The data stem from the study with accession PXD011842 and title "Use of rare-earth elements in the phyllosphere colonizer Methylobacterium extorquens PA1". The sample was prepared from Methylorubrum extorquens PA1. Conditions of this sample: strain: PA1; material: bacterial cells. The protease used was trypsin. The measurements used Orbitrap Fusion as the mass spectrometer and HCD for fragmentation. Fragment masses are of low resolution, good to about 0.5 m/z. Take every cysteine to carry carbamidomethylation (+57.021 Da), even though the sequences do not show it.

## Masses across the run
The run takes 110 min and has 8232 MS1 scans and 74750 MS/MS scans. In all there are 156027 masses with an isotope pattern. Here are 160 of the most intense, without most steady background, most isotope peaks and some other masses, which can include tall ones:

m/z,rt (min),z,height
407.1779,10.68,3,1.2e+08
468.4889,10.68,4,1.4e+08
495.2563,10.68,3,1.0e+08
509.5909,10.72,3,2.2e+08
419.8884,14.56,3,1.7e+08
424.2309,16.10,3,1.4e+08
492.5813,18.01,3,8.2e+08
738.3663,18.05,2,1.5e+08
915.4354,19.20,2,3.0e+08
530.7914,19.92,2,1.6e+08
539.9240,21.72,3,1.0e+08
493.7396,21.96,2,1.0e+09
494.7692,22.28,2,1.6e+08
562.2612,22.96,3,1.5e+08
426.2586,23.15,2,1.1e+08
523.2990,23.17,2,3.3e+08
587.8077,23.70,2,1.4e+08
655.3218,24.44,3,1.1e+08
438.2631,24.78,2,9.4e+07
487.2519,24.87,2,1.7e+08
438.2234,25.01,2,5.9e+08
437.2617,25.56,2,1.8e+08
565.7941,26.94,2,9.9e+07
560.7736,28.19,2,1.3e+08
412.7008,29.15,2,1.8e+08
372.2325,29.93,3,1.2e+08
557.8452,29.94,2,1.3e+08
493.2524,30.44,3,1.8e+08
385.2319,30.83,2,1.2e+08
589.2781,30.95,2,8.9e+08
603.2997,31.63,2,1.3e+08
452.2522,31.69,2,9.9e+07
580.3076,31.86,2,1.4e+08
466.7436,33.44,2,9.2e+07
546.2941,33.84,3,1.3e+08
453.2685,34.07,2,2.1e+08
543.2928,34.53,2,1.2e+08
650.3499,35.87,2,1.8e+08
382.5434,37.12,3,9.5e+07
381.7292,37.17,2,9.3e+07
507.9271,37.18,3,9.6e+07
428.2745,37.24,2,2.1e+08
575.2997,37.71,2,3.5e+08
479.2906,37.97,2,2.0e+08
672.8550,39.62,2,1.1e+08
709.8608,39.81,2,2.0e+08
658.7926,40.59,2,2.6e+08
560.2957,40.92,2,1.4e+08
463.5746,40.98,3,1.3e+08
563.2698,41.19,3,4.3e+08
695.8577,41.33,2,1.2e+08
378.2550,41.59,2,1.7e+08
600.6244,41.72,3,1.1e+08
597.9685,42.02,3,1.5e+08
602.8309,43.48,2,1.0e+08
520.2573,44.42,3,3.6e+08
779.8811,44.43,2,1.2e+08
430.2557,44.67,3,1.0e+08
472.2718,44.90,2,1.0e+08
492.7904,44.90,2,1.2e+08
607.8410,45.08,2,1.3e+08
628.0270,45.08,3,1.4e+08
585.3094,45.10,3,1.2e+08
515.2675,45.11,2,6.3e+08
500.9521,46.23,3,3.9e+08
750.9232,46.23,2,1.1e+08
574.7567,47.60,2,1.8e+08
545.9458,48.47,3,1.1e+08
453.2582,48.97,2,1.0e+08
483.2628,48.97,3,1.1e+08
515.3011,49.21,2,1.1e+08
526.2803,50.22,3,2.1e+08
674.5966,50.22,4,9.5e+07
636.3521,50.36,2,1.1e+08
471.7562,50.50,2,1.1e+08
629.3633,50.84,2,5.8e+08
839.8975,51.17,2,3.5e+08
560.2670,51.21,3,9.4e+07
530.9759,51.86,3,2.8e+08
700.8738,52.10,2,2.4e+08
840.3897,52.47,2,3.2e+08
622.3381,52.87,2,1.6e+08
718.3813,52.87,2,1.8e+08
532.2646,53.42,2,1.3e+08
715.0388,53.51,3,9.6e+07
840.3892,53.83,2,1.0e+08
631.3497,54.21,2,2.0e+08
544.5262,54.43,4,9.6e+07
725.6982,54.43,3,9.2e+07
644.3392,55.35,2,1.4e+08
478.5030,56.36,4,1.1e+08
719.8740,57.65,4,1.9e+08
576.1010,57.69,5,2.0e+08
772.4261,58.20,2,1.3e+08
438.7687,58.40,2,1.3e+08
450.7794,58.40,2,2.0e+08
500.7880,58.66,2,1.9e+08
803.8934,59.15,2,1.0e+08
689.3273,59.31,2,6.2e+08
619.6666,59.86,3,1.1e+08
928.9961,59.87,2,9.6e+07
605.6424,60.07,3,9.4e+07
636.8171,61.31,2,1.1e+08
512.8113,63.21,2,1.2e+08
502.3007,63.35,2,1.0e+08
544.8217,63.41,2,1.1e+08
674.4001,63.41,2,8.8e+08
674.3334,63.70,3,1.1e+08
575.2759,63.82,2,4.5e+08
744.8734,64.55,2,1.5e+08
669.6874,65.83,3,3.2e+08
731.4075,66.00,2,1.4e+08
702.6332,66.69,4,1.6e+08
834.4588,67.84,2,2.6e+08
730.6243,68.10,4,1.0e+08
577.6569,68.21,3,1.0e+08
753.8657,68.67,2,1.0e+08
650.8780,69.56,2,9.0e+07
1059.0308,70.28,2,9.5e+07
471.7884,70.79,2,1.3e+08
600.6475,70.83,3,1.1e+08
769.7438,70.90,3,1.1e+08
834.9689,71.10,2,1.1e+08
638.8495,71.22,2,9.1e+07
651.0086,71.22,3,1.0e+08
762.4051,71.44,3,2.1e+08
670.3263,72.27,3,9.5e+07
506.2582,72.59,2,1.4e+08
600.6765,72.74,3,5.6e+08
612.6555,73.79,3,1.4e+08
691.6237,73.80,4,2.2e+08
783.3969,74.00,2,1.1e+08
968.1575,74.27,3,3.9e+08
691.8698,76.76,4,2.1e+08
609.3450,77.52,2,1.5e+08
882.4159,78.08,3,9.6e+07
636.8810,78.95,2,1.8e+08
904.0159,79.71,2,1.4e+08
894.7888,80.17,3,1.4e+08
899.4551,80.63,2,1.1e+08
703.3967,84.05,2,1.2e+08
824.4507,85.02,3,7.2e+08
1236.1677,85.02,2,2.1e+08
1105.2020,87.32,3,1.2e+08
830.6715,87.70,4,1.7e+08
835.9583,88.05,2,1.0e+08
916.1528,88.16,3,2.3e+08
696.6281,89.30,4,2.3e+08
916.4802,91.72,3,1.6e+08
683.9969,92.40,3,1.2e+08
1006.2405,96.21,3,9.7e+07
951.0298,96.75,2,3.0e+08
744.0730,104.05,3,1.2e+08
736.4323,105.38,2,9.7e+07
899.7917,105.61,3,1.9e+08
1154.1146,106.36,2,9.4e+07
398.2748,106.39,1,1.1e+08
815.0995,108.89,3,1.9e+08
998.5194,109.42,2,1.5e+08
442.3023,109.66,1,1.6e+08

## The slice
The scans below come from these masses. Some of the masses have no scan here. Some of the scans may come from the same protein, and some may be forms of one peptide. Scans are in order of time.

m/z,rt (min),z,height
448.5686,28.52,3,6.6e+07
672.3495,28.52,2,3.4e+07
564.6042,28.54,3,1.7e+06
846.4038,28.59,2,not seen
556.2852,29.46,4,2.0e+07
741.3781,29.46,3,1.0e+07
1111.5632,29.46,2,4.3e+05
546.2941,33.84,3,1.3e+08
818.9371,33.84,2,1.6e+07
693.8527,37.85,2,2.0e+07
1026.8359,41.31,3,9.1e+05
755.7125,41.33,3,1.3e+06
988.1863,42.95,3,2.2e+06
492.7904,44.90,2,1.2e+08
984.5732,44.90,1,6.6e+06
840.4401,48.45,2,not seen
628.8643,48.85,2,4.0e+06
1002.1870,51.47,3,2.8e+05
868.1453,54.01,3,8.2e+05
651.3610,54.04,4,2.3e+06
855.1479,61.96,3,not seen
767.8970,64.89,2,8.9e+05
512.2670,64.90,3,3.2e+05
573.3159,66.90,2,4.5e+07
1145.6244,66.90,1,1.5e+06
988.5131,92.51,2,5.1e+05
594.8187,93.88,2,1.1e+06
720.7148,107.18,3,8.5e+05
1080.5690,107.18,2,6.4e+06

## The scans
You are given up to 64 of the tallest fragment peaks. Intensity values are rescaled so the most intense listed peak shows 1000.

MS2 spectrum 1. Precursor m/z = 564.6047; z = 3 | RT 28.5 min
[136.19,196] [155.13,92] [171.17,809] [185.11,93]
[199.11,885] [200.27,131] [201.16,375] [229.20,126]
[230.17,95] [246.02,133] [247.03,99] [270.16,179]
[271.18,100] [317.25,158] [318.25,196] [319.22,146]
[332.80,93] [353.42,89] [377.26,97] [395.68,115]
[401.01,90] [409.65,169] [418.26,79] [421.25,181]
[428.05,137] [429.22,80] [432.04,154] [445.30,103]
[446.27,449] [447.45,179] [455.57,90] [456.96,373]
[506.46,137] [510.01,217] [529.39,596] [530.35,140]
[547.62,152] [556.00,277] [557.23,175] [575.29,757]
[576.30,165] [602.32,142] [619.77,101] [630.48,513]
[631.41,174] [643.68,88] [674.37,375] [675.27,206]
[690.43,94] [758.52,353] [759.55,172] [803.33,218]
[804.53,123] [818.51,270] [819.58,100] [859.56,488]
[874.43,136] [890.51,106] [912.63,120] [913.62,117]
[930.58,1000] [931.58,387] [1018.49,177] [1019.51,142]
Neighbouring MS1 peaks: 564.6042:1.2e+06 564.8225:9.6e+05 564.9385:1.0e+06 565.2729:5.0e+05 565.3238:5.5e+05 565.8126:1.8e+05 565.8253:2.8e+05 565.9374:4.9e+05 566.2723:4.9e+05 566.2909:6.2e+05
Annotated peaks: 575.29 -> y5, 446.27 -> y4, 674.37 -> y6, 818.51 -> b8, 803.33 -> y7, 510.01 -> b10^2+, 675.27 -> y6 isotope, 136.19 -> imm. Y, 447.45 -> y4 isotope, 1018.49 -> b10, 409.65 -> b8^2+, 576.30 -> y5 isotope, 317.25 -> y3, 1019.51 -> b10 isotope, 602.32 -> b6, 874.43 -> y8, 804.53 -> y7 isotope, 445.30 -> b9^2+, 819.58 -> b8 isotope, 377.26 -> b3
Candidate: YGRPGASEAEVEEAAR
Confidence in the match: very strong, 99%

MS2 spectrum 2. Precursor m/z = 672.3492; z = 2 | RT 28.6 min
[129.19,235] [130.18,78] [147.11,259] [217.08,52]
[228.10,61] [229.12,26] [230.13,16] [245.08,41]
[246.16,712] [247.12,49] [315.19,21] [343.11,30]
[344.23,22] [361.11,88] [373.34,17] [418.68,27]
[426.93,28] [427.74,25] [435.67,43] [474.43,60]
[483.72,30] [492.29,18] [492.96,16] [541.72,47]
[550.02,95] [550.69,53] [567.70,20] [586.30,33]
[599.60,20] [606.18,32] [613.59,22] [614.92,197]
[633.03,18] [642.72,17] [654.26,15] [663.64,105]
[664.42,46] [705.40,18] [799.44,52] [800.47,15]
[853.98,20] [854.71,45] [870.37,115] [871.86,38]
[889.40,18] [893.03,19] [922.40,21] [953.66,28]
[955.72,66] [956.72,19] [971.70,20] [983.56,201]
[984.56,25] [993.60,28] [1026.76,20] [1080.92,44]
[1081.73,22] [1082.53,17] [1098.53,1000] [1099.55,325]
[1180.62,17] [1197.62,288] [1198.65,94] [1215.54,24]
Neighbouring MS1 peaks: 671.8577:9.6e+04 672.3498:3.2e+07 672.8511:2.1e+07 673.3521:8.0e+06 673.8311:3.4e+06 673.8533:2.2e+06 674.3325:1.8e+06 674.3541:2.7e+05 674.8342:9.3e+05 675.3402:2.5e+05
Annotated peaks: 1098.53 -> b10, 246.16 -> y2, 1197.62 -> b11, 147.11 -> y1, 129.19 -> y1-H2O, 983.56 -> b9, 614.92 -> y11^2+, 870.37 -> b8, 663.64 -> p-H2O^2+, 550.02 -> b10^2+, 1198.65 -> b11 isotope, 361.11 -> y3, 474.43 -> y4, 799.44 -> b7, 217.08 -> a2, 245.08 -> b2, 586.30 -> b5, 953.66 -> y9-H2O, 984.56 -> b9 isotope, 971.70 -> y9, 800.47 -> b7 isotope
Candidate: DEQGRVNALDVK
Confidence in the match: very strong, 99%

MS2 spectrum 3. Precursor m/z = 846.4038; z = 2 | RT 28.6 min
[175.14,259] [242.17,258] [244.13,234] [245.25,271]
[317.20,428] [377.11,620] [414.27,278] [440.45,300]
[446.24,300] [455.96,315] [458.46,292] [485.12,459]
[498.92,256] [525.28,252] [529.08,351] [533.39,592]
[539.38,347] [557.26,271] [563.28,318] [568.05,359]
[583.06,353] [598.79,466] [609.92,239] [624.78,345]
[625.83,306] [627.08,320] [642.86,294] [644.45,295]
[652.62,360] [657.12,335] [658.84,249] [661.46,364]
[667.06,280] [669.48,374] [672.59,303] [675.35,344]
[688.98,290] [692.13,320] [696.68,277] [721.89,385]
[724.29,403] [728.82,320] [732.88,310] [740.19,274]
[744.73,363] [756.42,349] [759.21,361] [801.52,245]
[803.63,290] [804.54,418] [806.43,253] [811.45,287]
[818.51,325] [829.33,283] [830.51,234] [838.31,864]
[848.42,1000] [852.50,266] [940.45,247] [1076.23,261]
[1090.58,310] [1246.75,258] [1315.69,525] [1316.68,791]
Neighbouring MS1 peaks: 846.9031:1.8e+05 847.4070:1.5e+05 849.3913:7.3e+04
Same neutral mass as scan 1, in a different charge state and at about the same time. Recurring here: that scan's b3, b8, y3, y4 and y7.
Annotated peaks: 377.11 -> b3, 1315.69 -> y13, 317.20 -> y3, 818.51 -> b8, 1090.58 -> y10, 446.24 -> y4, 803.63 -> y7, 557.26 -> y5-H2O, 175.14 -> y1, 1246.75 -> b12, 609.92 -> y12^2+
Candidate: YGRPGASEAEVEEAAR
Confidence in the match: very strong, 99%

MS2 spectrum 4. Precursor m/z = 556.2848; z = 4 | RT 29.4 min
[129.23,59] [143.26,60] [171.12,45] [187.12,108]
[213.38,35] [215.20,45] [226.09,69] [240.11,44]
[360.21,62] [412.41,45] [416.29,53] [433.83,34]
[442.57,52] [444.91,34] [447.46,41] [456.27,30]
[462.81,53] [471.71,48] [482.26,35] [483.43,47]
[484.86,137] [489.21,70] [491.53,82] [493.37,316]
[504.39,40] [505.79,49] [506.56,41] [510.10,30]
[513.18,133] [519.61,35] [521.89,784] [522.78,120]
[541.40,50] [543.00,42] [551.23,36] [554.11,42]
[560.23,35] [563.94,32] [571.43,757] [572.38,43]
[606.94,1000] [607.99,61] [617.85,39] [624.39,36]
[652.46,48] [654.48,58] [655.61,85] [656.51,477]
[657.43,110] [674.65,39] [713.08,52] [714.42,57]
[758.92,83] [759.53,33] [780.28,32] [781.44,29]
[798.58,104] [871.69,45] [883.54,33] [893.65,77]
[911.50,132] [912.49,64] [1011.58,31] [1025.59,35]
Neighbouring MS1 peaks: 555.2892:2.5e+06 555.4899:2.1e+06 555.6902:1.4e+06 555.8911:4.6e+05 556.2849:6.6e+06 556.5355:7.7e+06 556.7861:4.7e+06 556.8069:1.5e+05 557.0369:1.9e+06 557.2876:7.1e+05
Annotated peaks: 606.94 -> y12^2+, 521.89 -> y10^2+, 571.43 -> y11^2+, 656.51 -> y13^2+, 493.37 -> y9^2+, 911.50 -> b8, 798.58 -> b7, 489.21 -> y4, 912.49 -> b8 isotope, 360.21 -> y3, 713.08 -> y14^2+, 541.40 -> b10^2+, 483.43 -> b4, 240.11 -> b2-H2O
Candidate: EKPQEGEIVAVGPGARDEQGR
Confidence in the match: very strong, 99%

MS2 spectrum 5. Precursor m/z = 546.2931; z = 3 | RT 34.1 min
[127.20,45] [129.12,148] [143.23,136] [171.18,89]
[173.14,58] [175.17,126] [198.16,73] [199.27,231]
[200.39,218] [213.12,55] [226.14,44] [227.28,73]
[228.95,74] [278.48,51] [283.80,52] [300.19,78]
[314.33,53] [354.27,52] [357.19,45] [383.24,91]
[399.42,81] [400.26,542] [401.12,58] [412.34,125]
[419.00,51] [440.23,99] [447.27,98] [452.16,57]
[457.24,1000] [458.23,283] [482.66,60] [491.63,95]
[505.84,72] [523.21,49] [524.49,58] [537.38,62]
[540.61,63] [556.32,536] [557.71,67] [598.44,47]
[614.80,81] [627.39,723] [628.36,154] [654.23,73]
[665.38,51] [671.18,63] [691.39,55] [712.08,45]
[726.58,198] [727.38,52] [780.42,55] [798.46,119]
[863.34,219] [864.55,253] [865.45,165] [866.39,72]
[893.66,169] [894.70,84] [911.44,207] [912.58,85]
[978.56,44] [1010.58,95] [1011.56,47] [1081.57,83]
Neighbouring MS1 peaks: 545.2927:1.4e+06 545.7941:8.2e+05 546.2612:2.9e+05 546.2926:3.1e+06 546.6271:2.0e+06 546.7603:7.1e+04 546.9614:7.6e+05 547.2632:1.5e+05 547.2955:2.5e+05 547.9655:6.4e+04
Relative to scan 4, this peptide measures about 585.25 Da lighter. Shared peaks include scan 4's b7 and b8. Shifted by that mass, divided by the ion's charge: scan 4's y12^2+ to 314.33 (y7^2+ here).
Annotated peaks: 457.24 -> y5, 627.39 -> y7, 400.26 -> y4, 556.32 -> y6, 458.23 -> y5 isotope, 911.44 -> b8, 726.58 -> y8, 628.36 -> y7 isotope, 175.17 -> y1, 798.46 -> b7, 440.23 -> y5-NH3, 447.27 -> b8-H2O^2+, 1010.58 -> b9, 383.24 -> y4-NH3, 912.58 -> b8 isotope, 1081.57 -> b10, 505.84 -> b9^2+, 401.12 -> y4 isotope, 780.42 -> b7-H2O, 314.33 -> y7^2+, 727.38 -> y8 isotope, 1011.56 -> b9 isotope
Candidate: EKPQEGEIVAVGPGAR
Confidence in the match: very strong, 99%

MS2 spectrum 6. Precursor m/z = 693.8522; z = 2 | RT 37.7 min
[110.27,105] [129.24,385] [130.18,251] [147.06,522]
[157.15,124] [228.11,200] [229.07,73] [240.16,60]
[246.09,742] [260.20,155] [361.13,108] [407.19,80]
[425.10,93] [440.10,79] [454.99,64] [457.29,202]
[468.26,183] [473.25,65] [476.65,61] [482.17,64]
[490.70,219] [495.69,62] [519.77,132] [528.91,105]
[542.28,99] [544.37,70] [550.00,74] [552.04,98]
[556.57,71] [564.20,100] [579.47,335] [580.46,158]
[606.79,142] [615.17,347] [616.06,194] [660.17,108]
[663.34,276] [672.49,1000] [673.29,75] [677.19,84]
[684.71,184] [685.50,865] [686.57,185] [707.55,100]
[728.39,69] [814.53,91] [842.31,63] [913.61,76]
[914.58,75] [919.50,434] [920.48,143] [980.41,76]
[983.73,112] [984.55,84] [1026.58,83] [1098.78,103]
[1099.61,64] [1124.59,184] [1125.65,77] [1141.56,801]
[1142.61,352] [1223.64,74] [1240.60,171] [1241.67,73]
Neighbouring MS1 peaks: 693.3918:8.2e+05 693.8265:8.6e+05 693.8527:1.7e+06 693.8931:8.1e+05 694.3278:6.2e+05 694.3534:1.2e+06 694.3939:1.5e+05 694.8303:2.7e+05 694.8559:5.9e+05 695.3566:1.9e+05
Against scan 2, this peptide measures about 43.01 Da heavier. Recurring here: that scan's y1, y2, y3 and y11^2+. Moved by the same mass: scan 2's b7 to 842.31, b8 to 913.61, b9 to 1026.58, b10 to 1141.56, b11 to 1240.60.
Annotated peaks: 1141.56 -> b10, 246.09 -> y2, 147.06 -> y1, 129.24 -> y1-H2O, 1142.61 -> b10 isotope, 615.17 -> y11^2+, 457.29 -> y4-NH3 or b8^2+, 228.11 -> y2-H2O, 684.71 -> p-H2O^2+, 1124.59 -> b10-NH3, 1240.60 -> b11, 260.20 -> a2, 361.13 -> y3, 1026.58 -> b9, 1125.65 -> b10-NH3 isotope, 913.61 -> b8, 1223.64 -> b11-NH3, 1241.67 -> b11 isotope, 728.39 -> b6, 473.25 -> b4, 454.99 -> b4-H2O, 842.31 -> b7
Candidate: [+43.0058]-DEQGRVNALDVK
Confidence in the match: weak, 60%

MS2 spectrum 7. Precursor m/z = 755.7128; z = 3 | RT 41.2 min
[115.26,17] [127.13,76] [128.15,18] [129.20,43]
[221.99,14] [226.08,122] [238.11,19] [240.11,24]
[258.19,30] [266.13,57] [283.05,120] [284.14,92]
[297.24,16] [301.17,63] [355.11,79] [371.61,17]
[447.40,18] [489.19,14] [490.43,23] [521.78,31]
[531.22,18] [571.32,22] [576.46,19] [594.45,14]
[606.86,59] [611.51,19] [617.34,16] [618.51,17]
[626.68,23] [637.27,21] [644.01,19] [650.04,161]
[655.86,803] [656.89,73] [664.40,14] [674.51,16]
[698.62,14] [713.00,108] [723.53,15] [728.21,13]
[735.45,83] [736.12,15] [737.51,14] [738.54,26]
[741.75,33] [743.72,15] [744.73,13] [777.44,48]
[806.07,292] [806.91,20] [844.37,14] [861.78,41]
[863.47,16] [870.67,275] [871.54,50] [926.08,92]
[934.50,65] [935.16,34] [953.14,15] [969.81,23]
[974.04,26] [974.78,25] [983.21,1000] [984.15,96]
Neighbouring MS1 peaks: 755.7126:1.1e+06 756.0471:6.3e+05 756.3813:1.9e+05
Relative to scan 4, this peptide measures about 43.01 Da heavier. Shared peaks include scan 4's y10^2+, y11^2+ and y12^2+.
Annotated peaks: 983.21 -> y19^2+, 655.86 -> y19^3+, 806.07 -> y16^2+, 870.67 -> y17^2+, 650.04 -> y19-H2O^3+ or y19-NH3^3+, 283.05 -> b2-H2O, 713.00 -> y14^2+ or y20^3+, 934.50 -> y18^2+, 301.17 -> b2, 606.86 -> y12^2+, 777.44 -> y15^2+, 521.78 -> y10^2+, 974.04 -> y19-H2O^2+, 571.32 -> y11^2+, 637.27 -> b5-H2O
Candidate: EK[+43.0058]PQEGEIVAVGPGARDEQGR
Confidence in the match: moderate, 75%
Next best: [+43.0058]-EKPQEGEIVAVGPGARDEQGR (very weak, 10%)
Positional isomers that this scan does not fully resolve.

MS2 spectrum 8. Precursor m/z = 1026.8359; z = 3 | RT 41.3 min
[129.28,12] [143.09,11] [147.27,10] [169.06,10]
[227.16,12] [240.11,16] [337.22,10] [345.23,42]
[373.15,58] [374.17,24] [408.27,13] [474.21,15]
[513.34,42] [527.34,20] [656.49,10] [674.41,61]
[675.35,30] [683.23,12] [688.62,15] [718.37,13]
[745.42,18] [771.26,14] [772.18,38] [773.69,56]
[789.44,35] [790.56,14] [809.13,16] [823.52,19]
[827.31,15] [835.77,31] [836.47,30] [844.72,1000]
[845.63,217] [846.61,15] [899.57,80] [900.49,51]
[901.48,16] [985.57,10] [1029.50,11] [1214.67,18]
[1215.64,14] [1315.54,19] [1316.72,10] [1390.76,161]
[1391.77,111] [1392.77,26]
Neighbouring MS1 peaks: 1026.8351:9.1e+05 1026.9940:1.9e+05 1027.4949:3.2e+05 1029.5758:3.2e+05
Annotated peaks: no ion series assigned
Candidate: no reliable match

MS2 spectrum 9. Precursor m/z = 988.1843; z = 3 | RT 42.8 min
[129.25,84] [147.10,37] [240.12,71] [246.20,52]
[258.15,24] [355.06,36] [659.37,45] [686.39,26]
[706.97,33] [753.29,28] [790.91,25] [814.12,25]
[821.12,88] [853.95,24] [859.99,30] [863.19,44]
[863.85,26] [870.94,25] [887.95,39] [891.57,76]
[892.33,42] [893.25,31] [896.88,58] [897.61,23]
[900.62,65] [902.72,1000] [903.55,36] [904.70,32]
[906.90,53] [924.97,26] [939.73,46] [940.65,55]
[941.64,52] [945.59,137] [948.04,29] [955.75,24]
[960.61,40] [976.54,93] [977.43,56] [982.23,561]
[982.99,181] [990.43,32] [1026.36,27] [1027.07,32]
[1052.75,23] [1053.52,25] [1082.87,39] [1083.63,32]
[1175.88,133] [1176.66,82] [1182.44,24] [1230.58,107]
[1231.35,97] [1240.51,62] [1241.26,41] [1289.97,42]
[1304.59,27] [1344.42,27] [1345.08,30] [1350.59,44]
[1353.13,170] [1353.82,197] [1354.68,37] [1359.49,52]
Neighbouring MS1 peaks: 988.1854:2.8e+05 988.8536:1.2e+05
Annotated peaks: 982.23 -> p-H2O^3+, 1353.13 -> y26^2+, 1175.88 -> y23^2+, 976.54 -> y19^2+, 821.12 -> y24-H2O^3+, 891.57 -> y17^2+, 240.12 -> b2-H2O, 246.20 -> y2, 659.37 -> y6, 863.19 -> y16^2+, 147.10 -> y1, 355.06 -> b3, 258.15 -> b2, 897.61 -> y8-NH3
Candidate: EKPQEGEIVAVGPGARDEQGRVNALDVK selected as M+1
Confidence in the match: weak, 60%
Next best: EKPQEGEIVAVGPGARDEQGRVN[+0.9840]ALDVK (very weak, 15%); EKPQEGEIVAVGPGARDEQ[+0.9840]GRVNALDVK (very weak, 10%)

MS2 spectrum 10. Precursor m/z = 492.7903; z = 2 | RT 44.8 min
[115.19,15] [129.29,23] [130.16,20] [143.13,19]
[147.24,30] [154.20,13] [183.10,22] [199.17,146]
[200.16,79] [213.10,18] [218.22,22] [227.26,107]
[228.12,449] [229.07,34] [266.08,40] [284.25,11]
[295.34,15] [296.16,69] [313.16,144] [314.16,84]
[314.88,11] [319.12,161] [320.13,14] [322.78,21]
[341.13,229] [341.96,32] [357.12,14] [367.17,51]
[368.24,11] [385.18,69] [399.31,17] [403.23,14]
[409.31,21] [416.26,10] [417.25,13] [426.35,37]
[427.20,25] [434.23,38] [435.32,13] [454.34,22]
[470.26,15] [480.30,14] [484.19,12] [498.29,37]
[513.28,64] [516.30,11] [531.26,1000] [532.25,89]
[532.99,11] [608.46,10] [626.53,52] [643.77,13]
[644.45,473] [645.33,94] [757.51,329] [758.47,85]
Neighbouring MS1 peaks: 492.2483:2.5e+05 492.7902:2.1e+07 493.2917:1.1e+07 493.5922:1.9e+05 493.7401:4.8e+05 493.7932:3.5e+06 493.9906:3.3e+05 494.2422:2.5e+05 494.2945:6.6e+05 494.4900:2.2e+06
Annotated peaks: 531.26 -> y5, 644.45 -> y6, 228.12 -> b3, 757.51 -> y7, 341.13 -> b4, 319.12 -> y3, 313.16 -> a4, 645.33 -> y6 isotope, 532.25 -> y5 isotope, 758.47 -> y7 isotope, 513.28 -> y5-H2O, 266.08 -> y5^2+, 434.23 -> y4, 426.35 -> a5, 147.24 -> y1, 454.34 -> b5, 218.22 -> y2, 322.78 -> y6^2+, 435.32 -> y4 isotope
Candidate: GGIIIPDTAK
Confidence in the match: very strong, 99%

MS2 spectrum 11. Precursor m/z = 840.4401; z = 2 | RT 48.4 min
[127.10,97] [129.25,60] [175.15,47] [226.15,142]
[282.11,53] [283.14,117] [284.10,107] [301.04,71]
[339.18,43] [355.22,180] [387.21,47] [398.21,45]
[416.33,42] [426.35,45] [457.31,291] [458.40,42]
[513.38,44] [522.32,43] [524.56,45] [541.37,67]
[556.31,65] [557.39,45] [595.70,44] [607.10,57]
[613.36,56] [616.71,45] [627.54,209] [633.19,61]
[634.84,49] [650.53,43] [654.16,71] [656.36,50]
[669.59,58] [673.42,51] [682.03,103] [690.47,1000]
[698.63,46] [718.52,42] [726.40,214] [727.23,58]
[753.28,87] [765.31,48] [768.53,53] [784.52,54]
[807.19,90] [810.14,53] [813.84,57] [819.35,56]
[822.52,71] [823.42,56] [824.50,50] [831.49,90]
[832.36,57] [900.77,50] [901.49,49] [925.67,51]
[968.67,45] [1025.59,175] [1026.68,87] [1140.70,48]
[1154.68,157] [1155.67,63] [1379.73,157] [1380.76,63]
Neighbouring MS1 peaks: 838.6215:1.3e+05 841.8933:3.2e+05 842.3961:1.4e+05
Relative to scan 5, the neutral mass is about 43.01 Da heavier. Shared peaks include scan 5's y1, y5, y6, y7 and y8.
Annotated peaks: 690.47 -> y14^2+, 457.31 -> y5, 726.40 -> y8, 627.54 -> y7, 1025.59 -> y11, 1154.68 -> y12, 1379.73 -> y14, 283.14 -> b2-H2O, 831.49 -> p-H2O^2+, 1026.68 -> y11 isotope, 753.28 -> b15^2+, 822.52 -> y9-NH3, 301.04 -> b2, 556.31 -> y6, 1380.76 -> y14 isotope, 1155.67 -> y12 isotope, 727.23 -> y8 isotope, 175.15 -> y1, 398.21 -> b3, 968.67 -> y10, 513.38 -> y11^2+, 458.40 -> y5 isotope
Candidate: [+43.0058]-EKPQEGEIVAVGPGAR
Confidence in the match: weak, 55%
Next best: EK[+43.0058]PQEGEIVAVGPGAR (very weak, 35%)
Positional isomers that this scan does not fully resolve.

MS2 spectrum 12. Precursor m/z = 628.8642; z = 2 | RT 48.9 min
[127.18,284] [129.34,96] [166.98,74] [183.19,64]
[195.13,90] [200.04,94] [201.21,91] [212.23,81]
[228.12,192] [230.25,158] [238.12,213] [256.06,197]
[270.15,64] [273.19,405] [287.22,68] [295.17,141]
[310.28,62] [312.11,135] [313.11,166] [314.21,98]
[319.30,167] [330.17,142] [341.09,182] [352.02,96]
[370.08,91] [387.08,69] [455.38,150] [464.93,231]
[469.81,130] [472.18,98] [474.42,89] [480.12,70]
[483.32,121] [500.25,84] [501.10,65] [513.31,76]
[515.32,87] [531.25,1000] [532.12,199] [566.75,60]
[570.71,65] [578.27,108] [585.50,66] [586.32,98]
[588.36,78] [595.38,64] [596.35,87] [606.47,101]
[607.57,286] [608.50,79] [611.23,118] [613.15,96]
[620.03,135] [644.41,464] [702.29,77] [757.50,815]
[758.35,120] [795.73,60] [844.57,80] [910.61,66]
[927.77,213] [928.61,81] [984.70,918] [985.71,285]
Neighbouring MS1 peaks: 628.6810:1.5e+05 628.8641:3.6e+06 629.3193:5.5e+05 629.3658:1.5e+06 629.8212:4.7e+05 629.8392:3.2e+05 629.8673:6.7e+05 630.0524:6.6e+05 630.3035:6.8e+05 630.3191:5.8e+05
Relative to scan 10, this peptide measures about 272.15 Da heavier. Recurring here: scan 10's y3, y5, y6 and y7. Moved by the same mass: that scan's b3 to 500.25 (b5 here).
Annotated peaks: 531.25 -> y5, 984.70 -> y10, 757.50 -> y7, 644.41 -> y6, 273.19 -> b2, 985.71 -> y10 isotope, 927.77 -> y9, 532.12 -> y5 isotope, 256.06 -> b2-NH3, 319.30 -> y3, 313.11 -> b3-NH3, 330.17 -> b3, 620.03 -> p-H2O^2+, 312.11 -> b3-H2O, 483.32 -> b5-NH3, 758.35 -> y7 isotope, 472.18 -> a5, 370.08 -> b4-NH3, 596.35 -> b6-NH3, 500.25 -> b5, 928.61 -> y9 isotope, 513.31 -> y5-H2O, 387.08 -> b4, 585.50 -> a6, 595.38 -> b6-H2O
Candidate: TK[+43.0058]GGIIIPDTAK
Confidence in the match: strong, 85%

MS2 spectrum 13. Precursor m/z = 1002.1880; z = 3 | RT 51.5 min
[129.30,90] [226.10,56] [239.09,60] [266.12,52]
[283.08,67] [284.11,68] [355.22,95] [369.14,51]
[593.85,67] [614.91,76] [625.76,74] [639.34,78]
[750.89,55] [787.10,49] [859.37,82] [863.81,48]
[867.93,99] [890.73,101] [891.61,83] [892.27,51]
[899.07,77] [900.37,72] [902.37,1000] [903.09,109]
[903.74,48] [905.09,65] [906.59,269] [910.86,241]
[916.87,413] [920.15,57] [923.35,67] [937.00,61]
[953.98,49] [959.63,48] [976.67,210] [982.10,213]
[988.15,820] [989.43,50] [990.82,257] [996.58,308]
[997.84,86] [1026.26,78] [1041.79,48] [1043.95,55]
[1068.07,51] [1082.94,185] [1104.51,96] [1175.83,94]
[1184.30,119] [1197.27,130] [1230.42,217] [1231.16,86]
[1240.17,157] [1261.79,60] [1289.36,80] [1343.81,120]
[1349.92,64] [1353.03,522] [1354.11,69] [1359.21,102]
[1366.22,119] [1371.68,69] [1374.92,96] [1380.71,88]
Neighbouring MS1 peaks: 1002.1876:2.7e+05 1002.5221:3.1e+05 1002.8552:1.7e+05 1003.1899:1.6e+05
Annotated peaks: no ion series assigned
Candidate: none found

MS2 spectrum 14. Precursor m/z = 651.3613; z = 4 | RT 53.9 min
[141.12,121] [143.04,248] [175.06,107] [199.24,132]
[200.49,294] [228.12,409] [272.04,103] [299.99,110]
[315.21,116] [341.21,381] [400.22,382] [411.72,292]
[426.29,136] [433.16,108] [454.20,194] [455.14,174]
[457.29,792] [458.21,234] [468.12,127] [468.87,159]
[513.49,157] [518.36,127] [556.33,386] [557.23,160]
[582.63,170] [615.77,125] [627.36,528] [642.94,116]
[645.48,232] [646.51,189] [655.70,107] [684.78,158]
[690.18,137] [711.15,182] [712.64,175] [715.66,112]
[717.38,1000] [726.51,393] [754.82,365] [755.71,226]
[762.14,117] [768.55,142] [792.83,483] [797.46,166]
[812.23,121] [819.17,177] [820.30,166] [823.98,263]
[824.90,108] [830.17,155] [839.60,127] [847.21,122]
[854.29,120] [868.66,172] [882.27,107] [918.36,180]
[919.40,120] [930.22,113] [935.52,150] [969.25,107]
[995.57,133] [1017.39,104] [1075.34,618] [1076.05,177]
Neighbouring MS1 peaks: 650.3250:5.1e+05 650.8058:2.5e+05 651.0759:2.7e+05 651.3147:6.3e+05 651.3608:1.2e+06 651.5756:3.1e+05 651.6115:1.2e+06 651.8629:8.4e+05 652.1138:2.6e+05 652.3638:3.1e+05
Compared with scan 5, this peptide measures about 965.56 Da heavier. Shared peaks include that scan's y1, y4, y5, y6, y7 and y8.
Annotated peaks: 717.38 -> y21^3+, 457.29 -> y5, 1075.34 -> y21^2+, 627.36 -> y7, 792.83 -> y23^3+, 228.12 -> b3, 726.51 -> y8, 556.33 -> y6, 400.22 -> y4, 341.21 -> b4, 754.82 -> y15^2+ or y22^3+, 458.21 -> y5 isotope, 454.20 -> b5, 819.17 -> y16^2+, 557.23 -> y6 isotope, 513.49 -> y11^2+, 426.29 -> a5, 839.60 -> y9, 969.25 -> y19^2+, 175.06 -> y1
Candidate: GGIIIPDTAKEKPQEGEIVAVGPGAR
Confidence in the match: very strong, 99%

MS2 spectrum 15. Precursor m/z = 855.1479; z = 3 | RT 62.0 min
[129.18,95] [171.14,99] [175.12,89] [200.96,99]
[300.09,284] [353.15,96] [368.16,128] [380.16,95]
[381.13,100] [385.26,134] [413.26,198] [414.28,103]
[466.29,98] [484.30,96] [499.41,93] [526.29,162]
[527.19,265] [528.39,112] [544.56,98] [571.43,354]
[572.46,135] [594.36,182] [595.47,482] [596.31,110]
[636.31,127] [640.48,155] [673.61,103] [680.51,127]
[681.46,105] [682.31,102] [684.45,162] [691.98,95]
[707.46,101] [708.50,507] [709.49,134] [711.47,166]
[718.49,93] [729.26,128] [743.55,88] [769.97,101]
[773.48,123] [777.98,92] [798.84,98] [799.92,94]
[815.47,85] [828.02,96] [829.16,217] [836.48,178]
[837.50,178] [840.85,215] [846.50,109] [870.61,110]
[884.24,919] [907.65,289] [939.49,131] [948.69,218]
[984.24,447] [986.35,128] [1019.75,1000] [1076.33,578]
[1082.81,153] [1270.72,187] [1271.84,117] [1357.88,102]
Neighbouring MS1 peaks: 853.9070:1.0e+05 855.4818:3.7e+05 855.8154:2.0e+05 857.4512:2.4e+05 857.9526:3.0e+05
Annotated peaks: 1019.75 -> y20^2+, 884.24 -> y17^2+, 1076.33 -> y21^2+, 984.24 -> y19^2+, 907.65 -> y9, 300.09 -> b3, 527.19 -> y5, 948.69 -> y18^2+, 829.16 -> b16^2+, 413.26 -> b4, 1270.72 -> y12, 711.47 -> y7, 526.29 -> b5, 640.48 -> y6, 385.26 -> a4, 636.31 -> y12^2+ or b19-H2O^3+, 1271.84 -> y12 isotope, 1357.88 -> y13, 171.14 -> b2, 175.12 -> y1, 743.55 -> y14^2+
Candidate: LGEILAAEPAIKSPEHPVALPSPAR
Confidence in the match: very strong, 99%

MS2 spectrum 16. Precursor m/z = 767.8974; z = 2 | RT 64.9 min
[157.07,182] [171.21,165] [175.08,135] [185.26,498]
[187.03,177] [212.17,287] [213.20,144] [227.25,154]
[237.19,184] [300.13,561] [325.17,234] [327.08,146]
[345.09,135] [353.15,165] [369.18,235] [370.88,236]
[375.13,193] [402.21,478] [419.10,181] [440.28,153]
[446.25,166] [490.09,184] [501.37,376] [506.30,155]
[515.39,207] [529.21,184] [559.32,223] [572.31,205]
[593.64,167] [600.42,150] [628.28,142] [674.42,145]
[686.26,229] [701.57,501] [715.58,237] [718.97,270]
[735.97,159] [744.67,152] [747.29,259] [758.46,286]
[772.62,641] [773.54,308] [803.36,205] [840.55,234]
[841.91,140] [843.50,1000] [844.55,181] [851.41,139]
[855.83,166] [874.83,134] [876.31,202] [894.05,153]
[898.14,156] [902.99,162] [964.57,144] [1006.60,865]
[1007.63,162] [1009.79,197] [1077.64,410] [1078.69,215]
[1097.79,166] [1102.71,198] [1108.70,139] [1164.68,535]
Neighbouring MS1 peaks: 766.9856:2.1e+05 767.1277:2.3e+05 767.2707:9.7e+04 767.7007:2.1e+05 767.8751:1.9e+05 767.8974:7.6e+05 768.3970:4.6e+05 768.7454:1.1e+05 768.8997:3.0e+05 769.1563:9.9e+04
Annotated peaks: 843.50 -> y9, 1006.60 -> y10, 772.62 -> y8, 300.13 -> b3, 1164.68 -> y12, 701.57 -> y7, 185.26 -> b2, 402.21 -> y4, 1077.64 -> y11, 501.37 -> y5, 773.54 -> y8 isotope, 1078.69 -> y11 isotope, 572.31 -> y6, 529.21 -> b6, 157.07 -> a2 or y1-H2O, 844.55 -> y9 isotope, 353.15 -> b4-H2O, 1007.63 -> y10 isotope, 440.28 -> b5-H2O, 674.42 -> b7-H2O, 345.09 -> y3, 175.08 -> y1
Candidate: LADASAYAAEAVGAVR
Confidence in the match: very strong, 99%

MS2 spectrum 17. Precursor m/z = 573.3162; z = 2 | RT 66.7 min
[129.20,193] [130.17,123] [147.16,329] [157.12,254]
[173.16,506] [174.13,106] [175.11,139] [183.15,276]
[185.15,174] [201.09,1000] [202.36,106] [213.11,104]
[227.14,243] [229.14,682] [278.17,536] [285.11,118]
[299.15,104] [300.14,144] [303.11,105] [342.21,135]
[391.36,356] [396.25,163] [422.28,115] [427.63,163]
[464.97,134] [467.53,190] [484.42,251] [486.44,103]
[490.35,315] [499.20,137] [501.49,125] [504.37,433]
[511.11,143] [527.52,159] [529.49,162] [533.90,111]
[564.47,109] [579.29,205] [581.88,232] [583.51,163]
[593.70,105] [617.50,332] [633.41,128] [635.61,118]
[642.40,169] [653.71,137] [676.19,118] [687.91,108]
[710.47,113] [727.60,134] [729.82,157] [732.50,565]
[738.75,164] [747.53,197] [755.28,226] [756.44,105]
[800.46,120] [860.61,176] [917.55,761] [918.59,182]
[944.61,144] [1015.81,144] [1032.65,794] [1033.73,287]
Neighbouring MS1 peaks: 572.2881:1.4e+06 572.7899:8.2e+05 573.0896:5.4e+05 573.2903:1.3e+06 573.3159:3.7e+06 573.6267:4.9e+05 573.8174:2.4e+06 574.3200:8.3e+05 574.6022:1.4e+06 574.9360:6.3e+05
Annotated peaks: 201.09 -> a2, 1032.65 -> y9, 917.55 -> y8, 229.14 -> b2, 732.50 -> y6, 278.17 -> y2, 504.37 -> y4, 391.36 -> y3, 617.50 -> y5, 147.16 -> y1, 1033.73 -> y9 isotope, 129.20 -> y1-H2O, 918.59 -> y8 isotope, 860.61 -> y7, 642.40 -> b6, 396.25 -> b4-H2O, 564.47 -> p-H2O^2+, 486.44 -> y4-H2O
Candidate: IDGQDLLIMK
Confidence in the match: very strong, 99%

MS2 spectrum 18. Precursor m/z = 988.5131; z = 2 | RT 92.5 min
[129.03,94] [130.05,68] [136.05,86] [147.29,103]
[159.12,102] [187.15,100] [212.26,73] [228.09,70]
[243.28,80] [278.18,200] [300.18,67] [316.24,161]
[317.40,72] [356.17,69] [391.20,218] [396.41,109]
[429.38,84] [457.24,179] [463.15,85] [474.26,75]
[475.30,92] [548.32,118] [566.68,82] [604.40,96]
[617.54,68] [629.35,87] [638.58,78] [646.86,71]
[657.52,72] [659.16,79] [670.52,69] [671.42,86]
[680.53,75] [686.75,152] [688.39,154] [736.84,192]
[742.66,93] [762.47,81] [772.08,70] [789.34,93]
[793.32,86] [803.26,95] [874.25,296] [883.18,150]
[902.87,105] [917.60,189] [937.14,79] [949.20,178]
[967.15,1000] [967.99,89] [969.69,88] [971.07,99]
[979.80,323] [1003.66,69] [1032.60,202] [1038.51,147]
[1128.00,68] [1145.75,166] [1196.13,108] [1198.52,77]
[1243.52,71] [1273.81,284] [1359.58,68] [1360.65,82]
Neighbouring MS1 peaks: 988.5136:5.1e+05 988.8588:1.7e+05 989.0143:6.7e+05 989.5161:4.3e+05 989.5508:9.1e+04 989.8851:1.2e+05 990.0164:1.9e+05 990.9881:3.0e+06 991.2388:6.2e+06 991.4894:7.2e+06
Compared with scan 17, this peptide measures about 830.39 Da heavier. Recurring here: that scan's y1, y2, y3, y5, y8 and y9.
Annotated peaks: 979.80 -> p-H2O^2+, 874.25 -> y16^2+, 1273.81 -> y11, 391.20 -> y3, 1032.60 -> y9, 278.18 -> y2, 917.60 -> y8, 457.24 -> b4-H2O, 1145.75 -> y10, 147.29 -> y1, 159.12 -> imm. W, 604.40 -> b5, 129.03 -> y1-H2O, 742.66 -> y13-H2O^2+, 475.30 -> b4, 680.53 -> b12^2+, 356.17 -> b3-H2O, 1359.58 -> b12, 617.54 -> y5, 300.18 -> b2-NH3
Candidate: [+43.0058]-WSGTEVKIDGQDLLIMK
Confidence in the match: strong, 85%

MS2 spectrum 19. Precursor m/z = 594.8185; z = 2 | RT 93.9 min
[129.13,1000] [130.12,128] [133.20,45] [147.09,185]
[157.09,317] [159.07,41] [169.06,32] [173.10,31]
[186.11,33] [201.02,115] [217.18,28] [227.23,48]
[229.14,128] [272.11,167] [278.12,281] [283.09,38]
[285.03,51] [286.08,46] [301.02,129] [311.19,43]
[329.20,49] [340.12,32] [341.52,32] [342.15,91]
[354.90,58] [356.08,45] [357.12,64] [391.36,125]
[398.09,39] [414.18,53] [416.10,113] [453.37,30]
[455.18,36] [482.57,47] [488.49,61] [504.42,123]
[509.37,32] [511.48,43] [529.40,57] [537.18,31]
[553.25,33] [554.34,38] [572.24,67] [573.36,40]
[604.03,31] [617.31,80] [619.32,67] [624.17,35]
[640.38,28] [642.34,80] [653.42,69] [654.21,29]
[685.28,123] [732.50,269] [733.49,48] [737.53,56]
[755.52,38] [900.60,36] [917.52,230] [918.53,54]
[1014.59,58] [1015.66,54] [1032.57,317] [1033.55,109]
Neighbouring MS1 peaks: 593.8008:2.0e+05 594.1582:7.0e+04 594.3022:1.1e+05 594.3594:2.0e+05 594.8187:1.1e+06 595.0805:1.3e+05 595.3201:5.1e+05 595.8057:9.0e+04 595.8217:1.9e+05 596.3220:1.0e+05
Compared with scan 17, the neutral mass is about 43.00 Da heavier. Recurring here: that scan's y1, y2, y3, y4, y5, y6, y8 and y9. Moved by the same mass: that scan's b2 to 272.11, b6 to 685.28.
Annotated peaks: 129.13 -> a1, 157.09 -> b1, 1032.57 -> y9, 278.12 -> y2, 732.50 -> y6, 917.52 -> y8, 147.09 -> y1, 272.11 -> b2, 301.02 -> a3, 391.36 -> y3, 504.42 -> y4, 685.28 -> b6, 1033.55 -> y9 isotope, 617.31 -> y5, 572.24 -> b5, 918.53 -> y8 isotope, 329.20 -> b3, 733.49 -> y6 isotope, 311.19 -> b3-H2O
Candidate: [+43.0058]-IDGQDLLIMK
Confidence in the match: strong, 85%

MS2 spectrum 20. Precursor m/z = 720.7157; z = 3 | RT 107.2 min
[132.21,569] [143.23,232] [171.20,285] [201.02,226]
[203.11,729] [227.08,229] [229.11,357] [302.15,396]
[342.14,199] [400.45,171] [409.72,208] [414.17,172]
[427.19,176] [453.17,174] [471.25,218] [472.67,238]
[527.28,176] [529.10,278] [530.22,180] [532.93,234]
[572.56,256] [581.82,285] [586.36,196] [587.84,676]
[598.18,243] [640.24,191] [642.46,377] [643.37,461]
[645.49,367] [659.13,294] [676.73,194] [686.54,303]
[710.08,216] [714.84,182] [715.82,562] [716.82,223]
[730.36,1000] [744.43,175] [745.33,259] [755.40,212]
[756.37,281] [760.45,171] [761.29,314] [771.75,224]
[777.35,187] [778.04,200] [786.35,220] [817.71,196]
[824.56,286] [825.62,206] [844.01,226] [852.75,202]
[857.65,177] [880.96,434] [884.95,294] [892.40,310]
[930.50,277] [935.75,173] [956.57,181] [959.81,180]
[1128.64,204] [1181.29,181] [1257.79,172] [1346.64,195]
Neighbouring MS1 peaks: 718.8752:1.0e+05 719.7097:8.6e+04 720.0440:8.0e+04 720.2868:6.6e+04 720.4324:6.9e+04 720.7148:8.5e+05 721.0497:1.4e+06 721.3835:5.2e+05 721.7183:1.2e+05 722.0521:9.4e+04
Annotated peaks: 730.36 -> b13^2+, 203.11 -> y2, 132.21 -> y1, 302.15 -> y3, 642.46 -> b6, 229.11 -> b2, 529.10 -> b5, 201.02 -> a2, 786.35 -> b14^2+, 755.40 -> b7, 777.35 -> b14-H2O^2+, 714.84 -> p-H2O^3+, 414.17 -> b4
Candidate: IDGQDLLIMKESDIMGVVAL
Confidence in the match: very strong, 99%

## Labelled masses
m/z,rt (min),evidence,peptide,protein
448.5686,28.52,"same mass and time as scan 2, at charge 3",DEQGRVNALDVK,groS
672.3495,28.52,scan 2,DEQGRVNALDVK,groS
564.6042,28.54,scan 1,YGRPGASEAEVEEAAR,"Putative ABC transporter related, fused ATPase and transmembrane permease domains (A0A2N9ARY5)"
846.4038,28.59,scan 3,YGRPGASEAEVEEAAR,"Putative ABC transporter related, fused ATPase and transmembrane permease domains (A0A2N9ARY5)"
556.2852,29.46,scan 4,EKPQEGEIVAVGPGARDEQGR,groS
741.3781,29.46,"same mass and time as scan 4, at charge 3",EKPQEGEIVAVGPGARDEQGR,groS
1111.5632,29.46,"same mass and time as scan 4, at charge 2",EKPQEGEIVAVGPGARDEQGR,groS
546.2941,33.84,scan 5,EKPQEGEIVAVGPGAR,groS
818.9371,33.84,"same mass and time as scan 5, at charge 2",EKPQEGEIVAVGPGAR,groS
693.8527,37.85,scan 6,[+43.0058]-DEQGRVNALDVK (uncertain),"groS, if the peptide is right"
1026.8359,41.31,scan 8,not assigned,-
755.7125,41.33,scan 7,EK[+43.0058]PQEGEIVAVGPGARDEQGR (site uncertain),groS
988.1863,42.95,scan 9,EKPQEGEIVAVGPGARDEQGRVNALDVK selected as M+1 (modification uncertain),groS
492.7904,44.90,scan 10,GGIIIPDTAK,groS
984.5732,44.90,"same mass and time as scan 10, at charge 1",GGIIIPDTAK,groS
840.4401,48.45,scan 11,[+43.0058]-EKPQEGEIVAVGPGAR (site uncertain),groS
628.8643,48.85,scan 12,TK[+43.0058]GGIIIPDTAK,groS
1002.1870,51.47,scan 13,not assigned,-
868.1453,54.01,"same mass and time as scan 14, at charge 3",GGIIIPDTAKEKPQEGEIVAVGPGAR,groS
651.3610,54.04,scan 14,GGIIIPDTAKEKPQEGEIVAVGPGAR,groS
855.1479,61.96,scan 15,LGEILAAEPAIKSPEHPVALPSPAR,"Putative ABC transporter related, fused ATPase and transmembrane permease domains (A0A2N9ARY5)"
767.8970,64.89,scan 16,LADASAYAAEAVGAVR,"Putative ABC transporter related, fused ATPase and transmembrane permease domains (A0A2N9ARY5)"
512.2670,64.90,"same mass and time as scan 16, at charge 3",LADASAYAAEAVGAVR,"Putative ABC transporter related, fused ATPase and transmembrane permease domains (A0A2N9ARY5)"
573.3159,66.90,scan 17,IDGQDLLIMK,groS
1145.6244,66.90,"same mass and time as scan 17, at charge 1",IDGQDLLIMK,groS
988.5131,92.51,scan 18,[+43.0058]-WSGTEVKIDGQDLLIMK,groS
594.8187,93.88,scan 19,[+43.0058]-IDGQDLLIMK,groS
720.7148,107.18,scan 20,IDGQDLLIMKESDIMGVVAL,groS
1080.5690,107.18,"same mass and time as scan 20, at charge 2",IDGQDLLIMKESDIMGVVAL,groS

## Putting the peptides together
- Scans 1, 3, 15 and 16: 3 peptides of Putative ABC transporter related, fused ATPase and transmembrane permease domains (TK0001_3513, A0A2N9ARY5, Methylorubrum extorquens). These scans cover residues 216-231, 334-358 and 459-474 of its 619 residues.
- Scans 2, 4, 5, 7, 9, 10, 11, 12, 14, 17, 18, 19 and 20: 10 peptides of Co-chaperonin GroES (groS, A0A2N9AI53, Methylorubrum extorquens). These scans cover residues 42-81 and 91-117 of its 117 residues. Scan 6 may belong here too.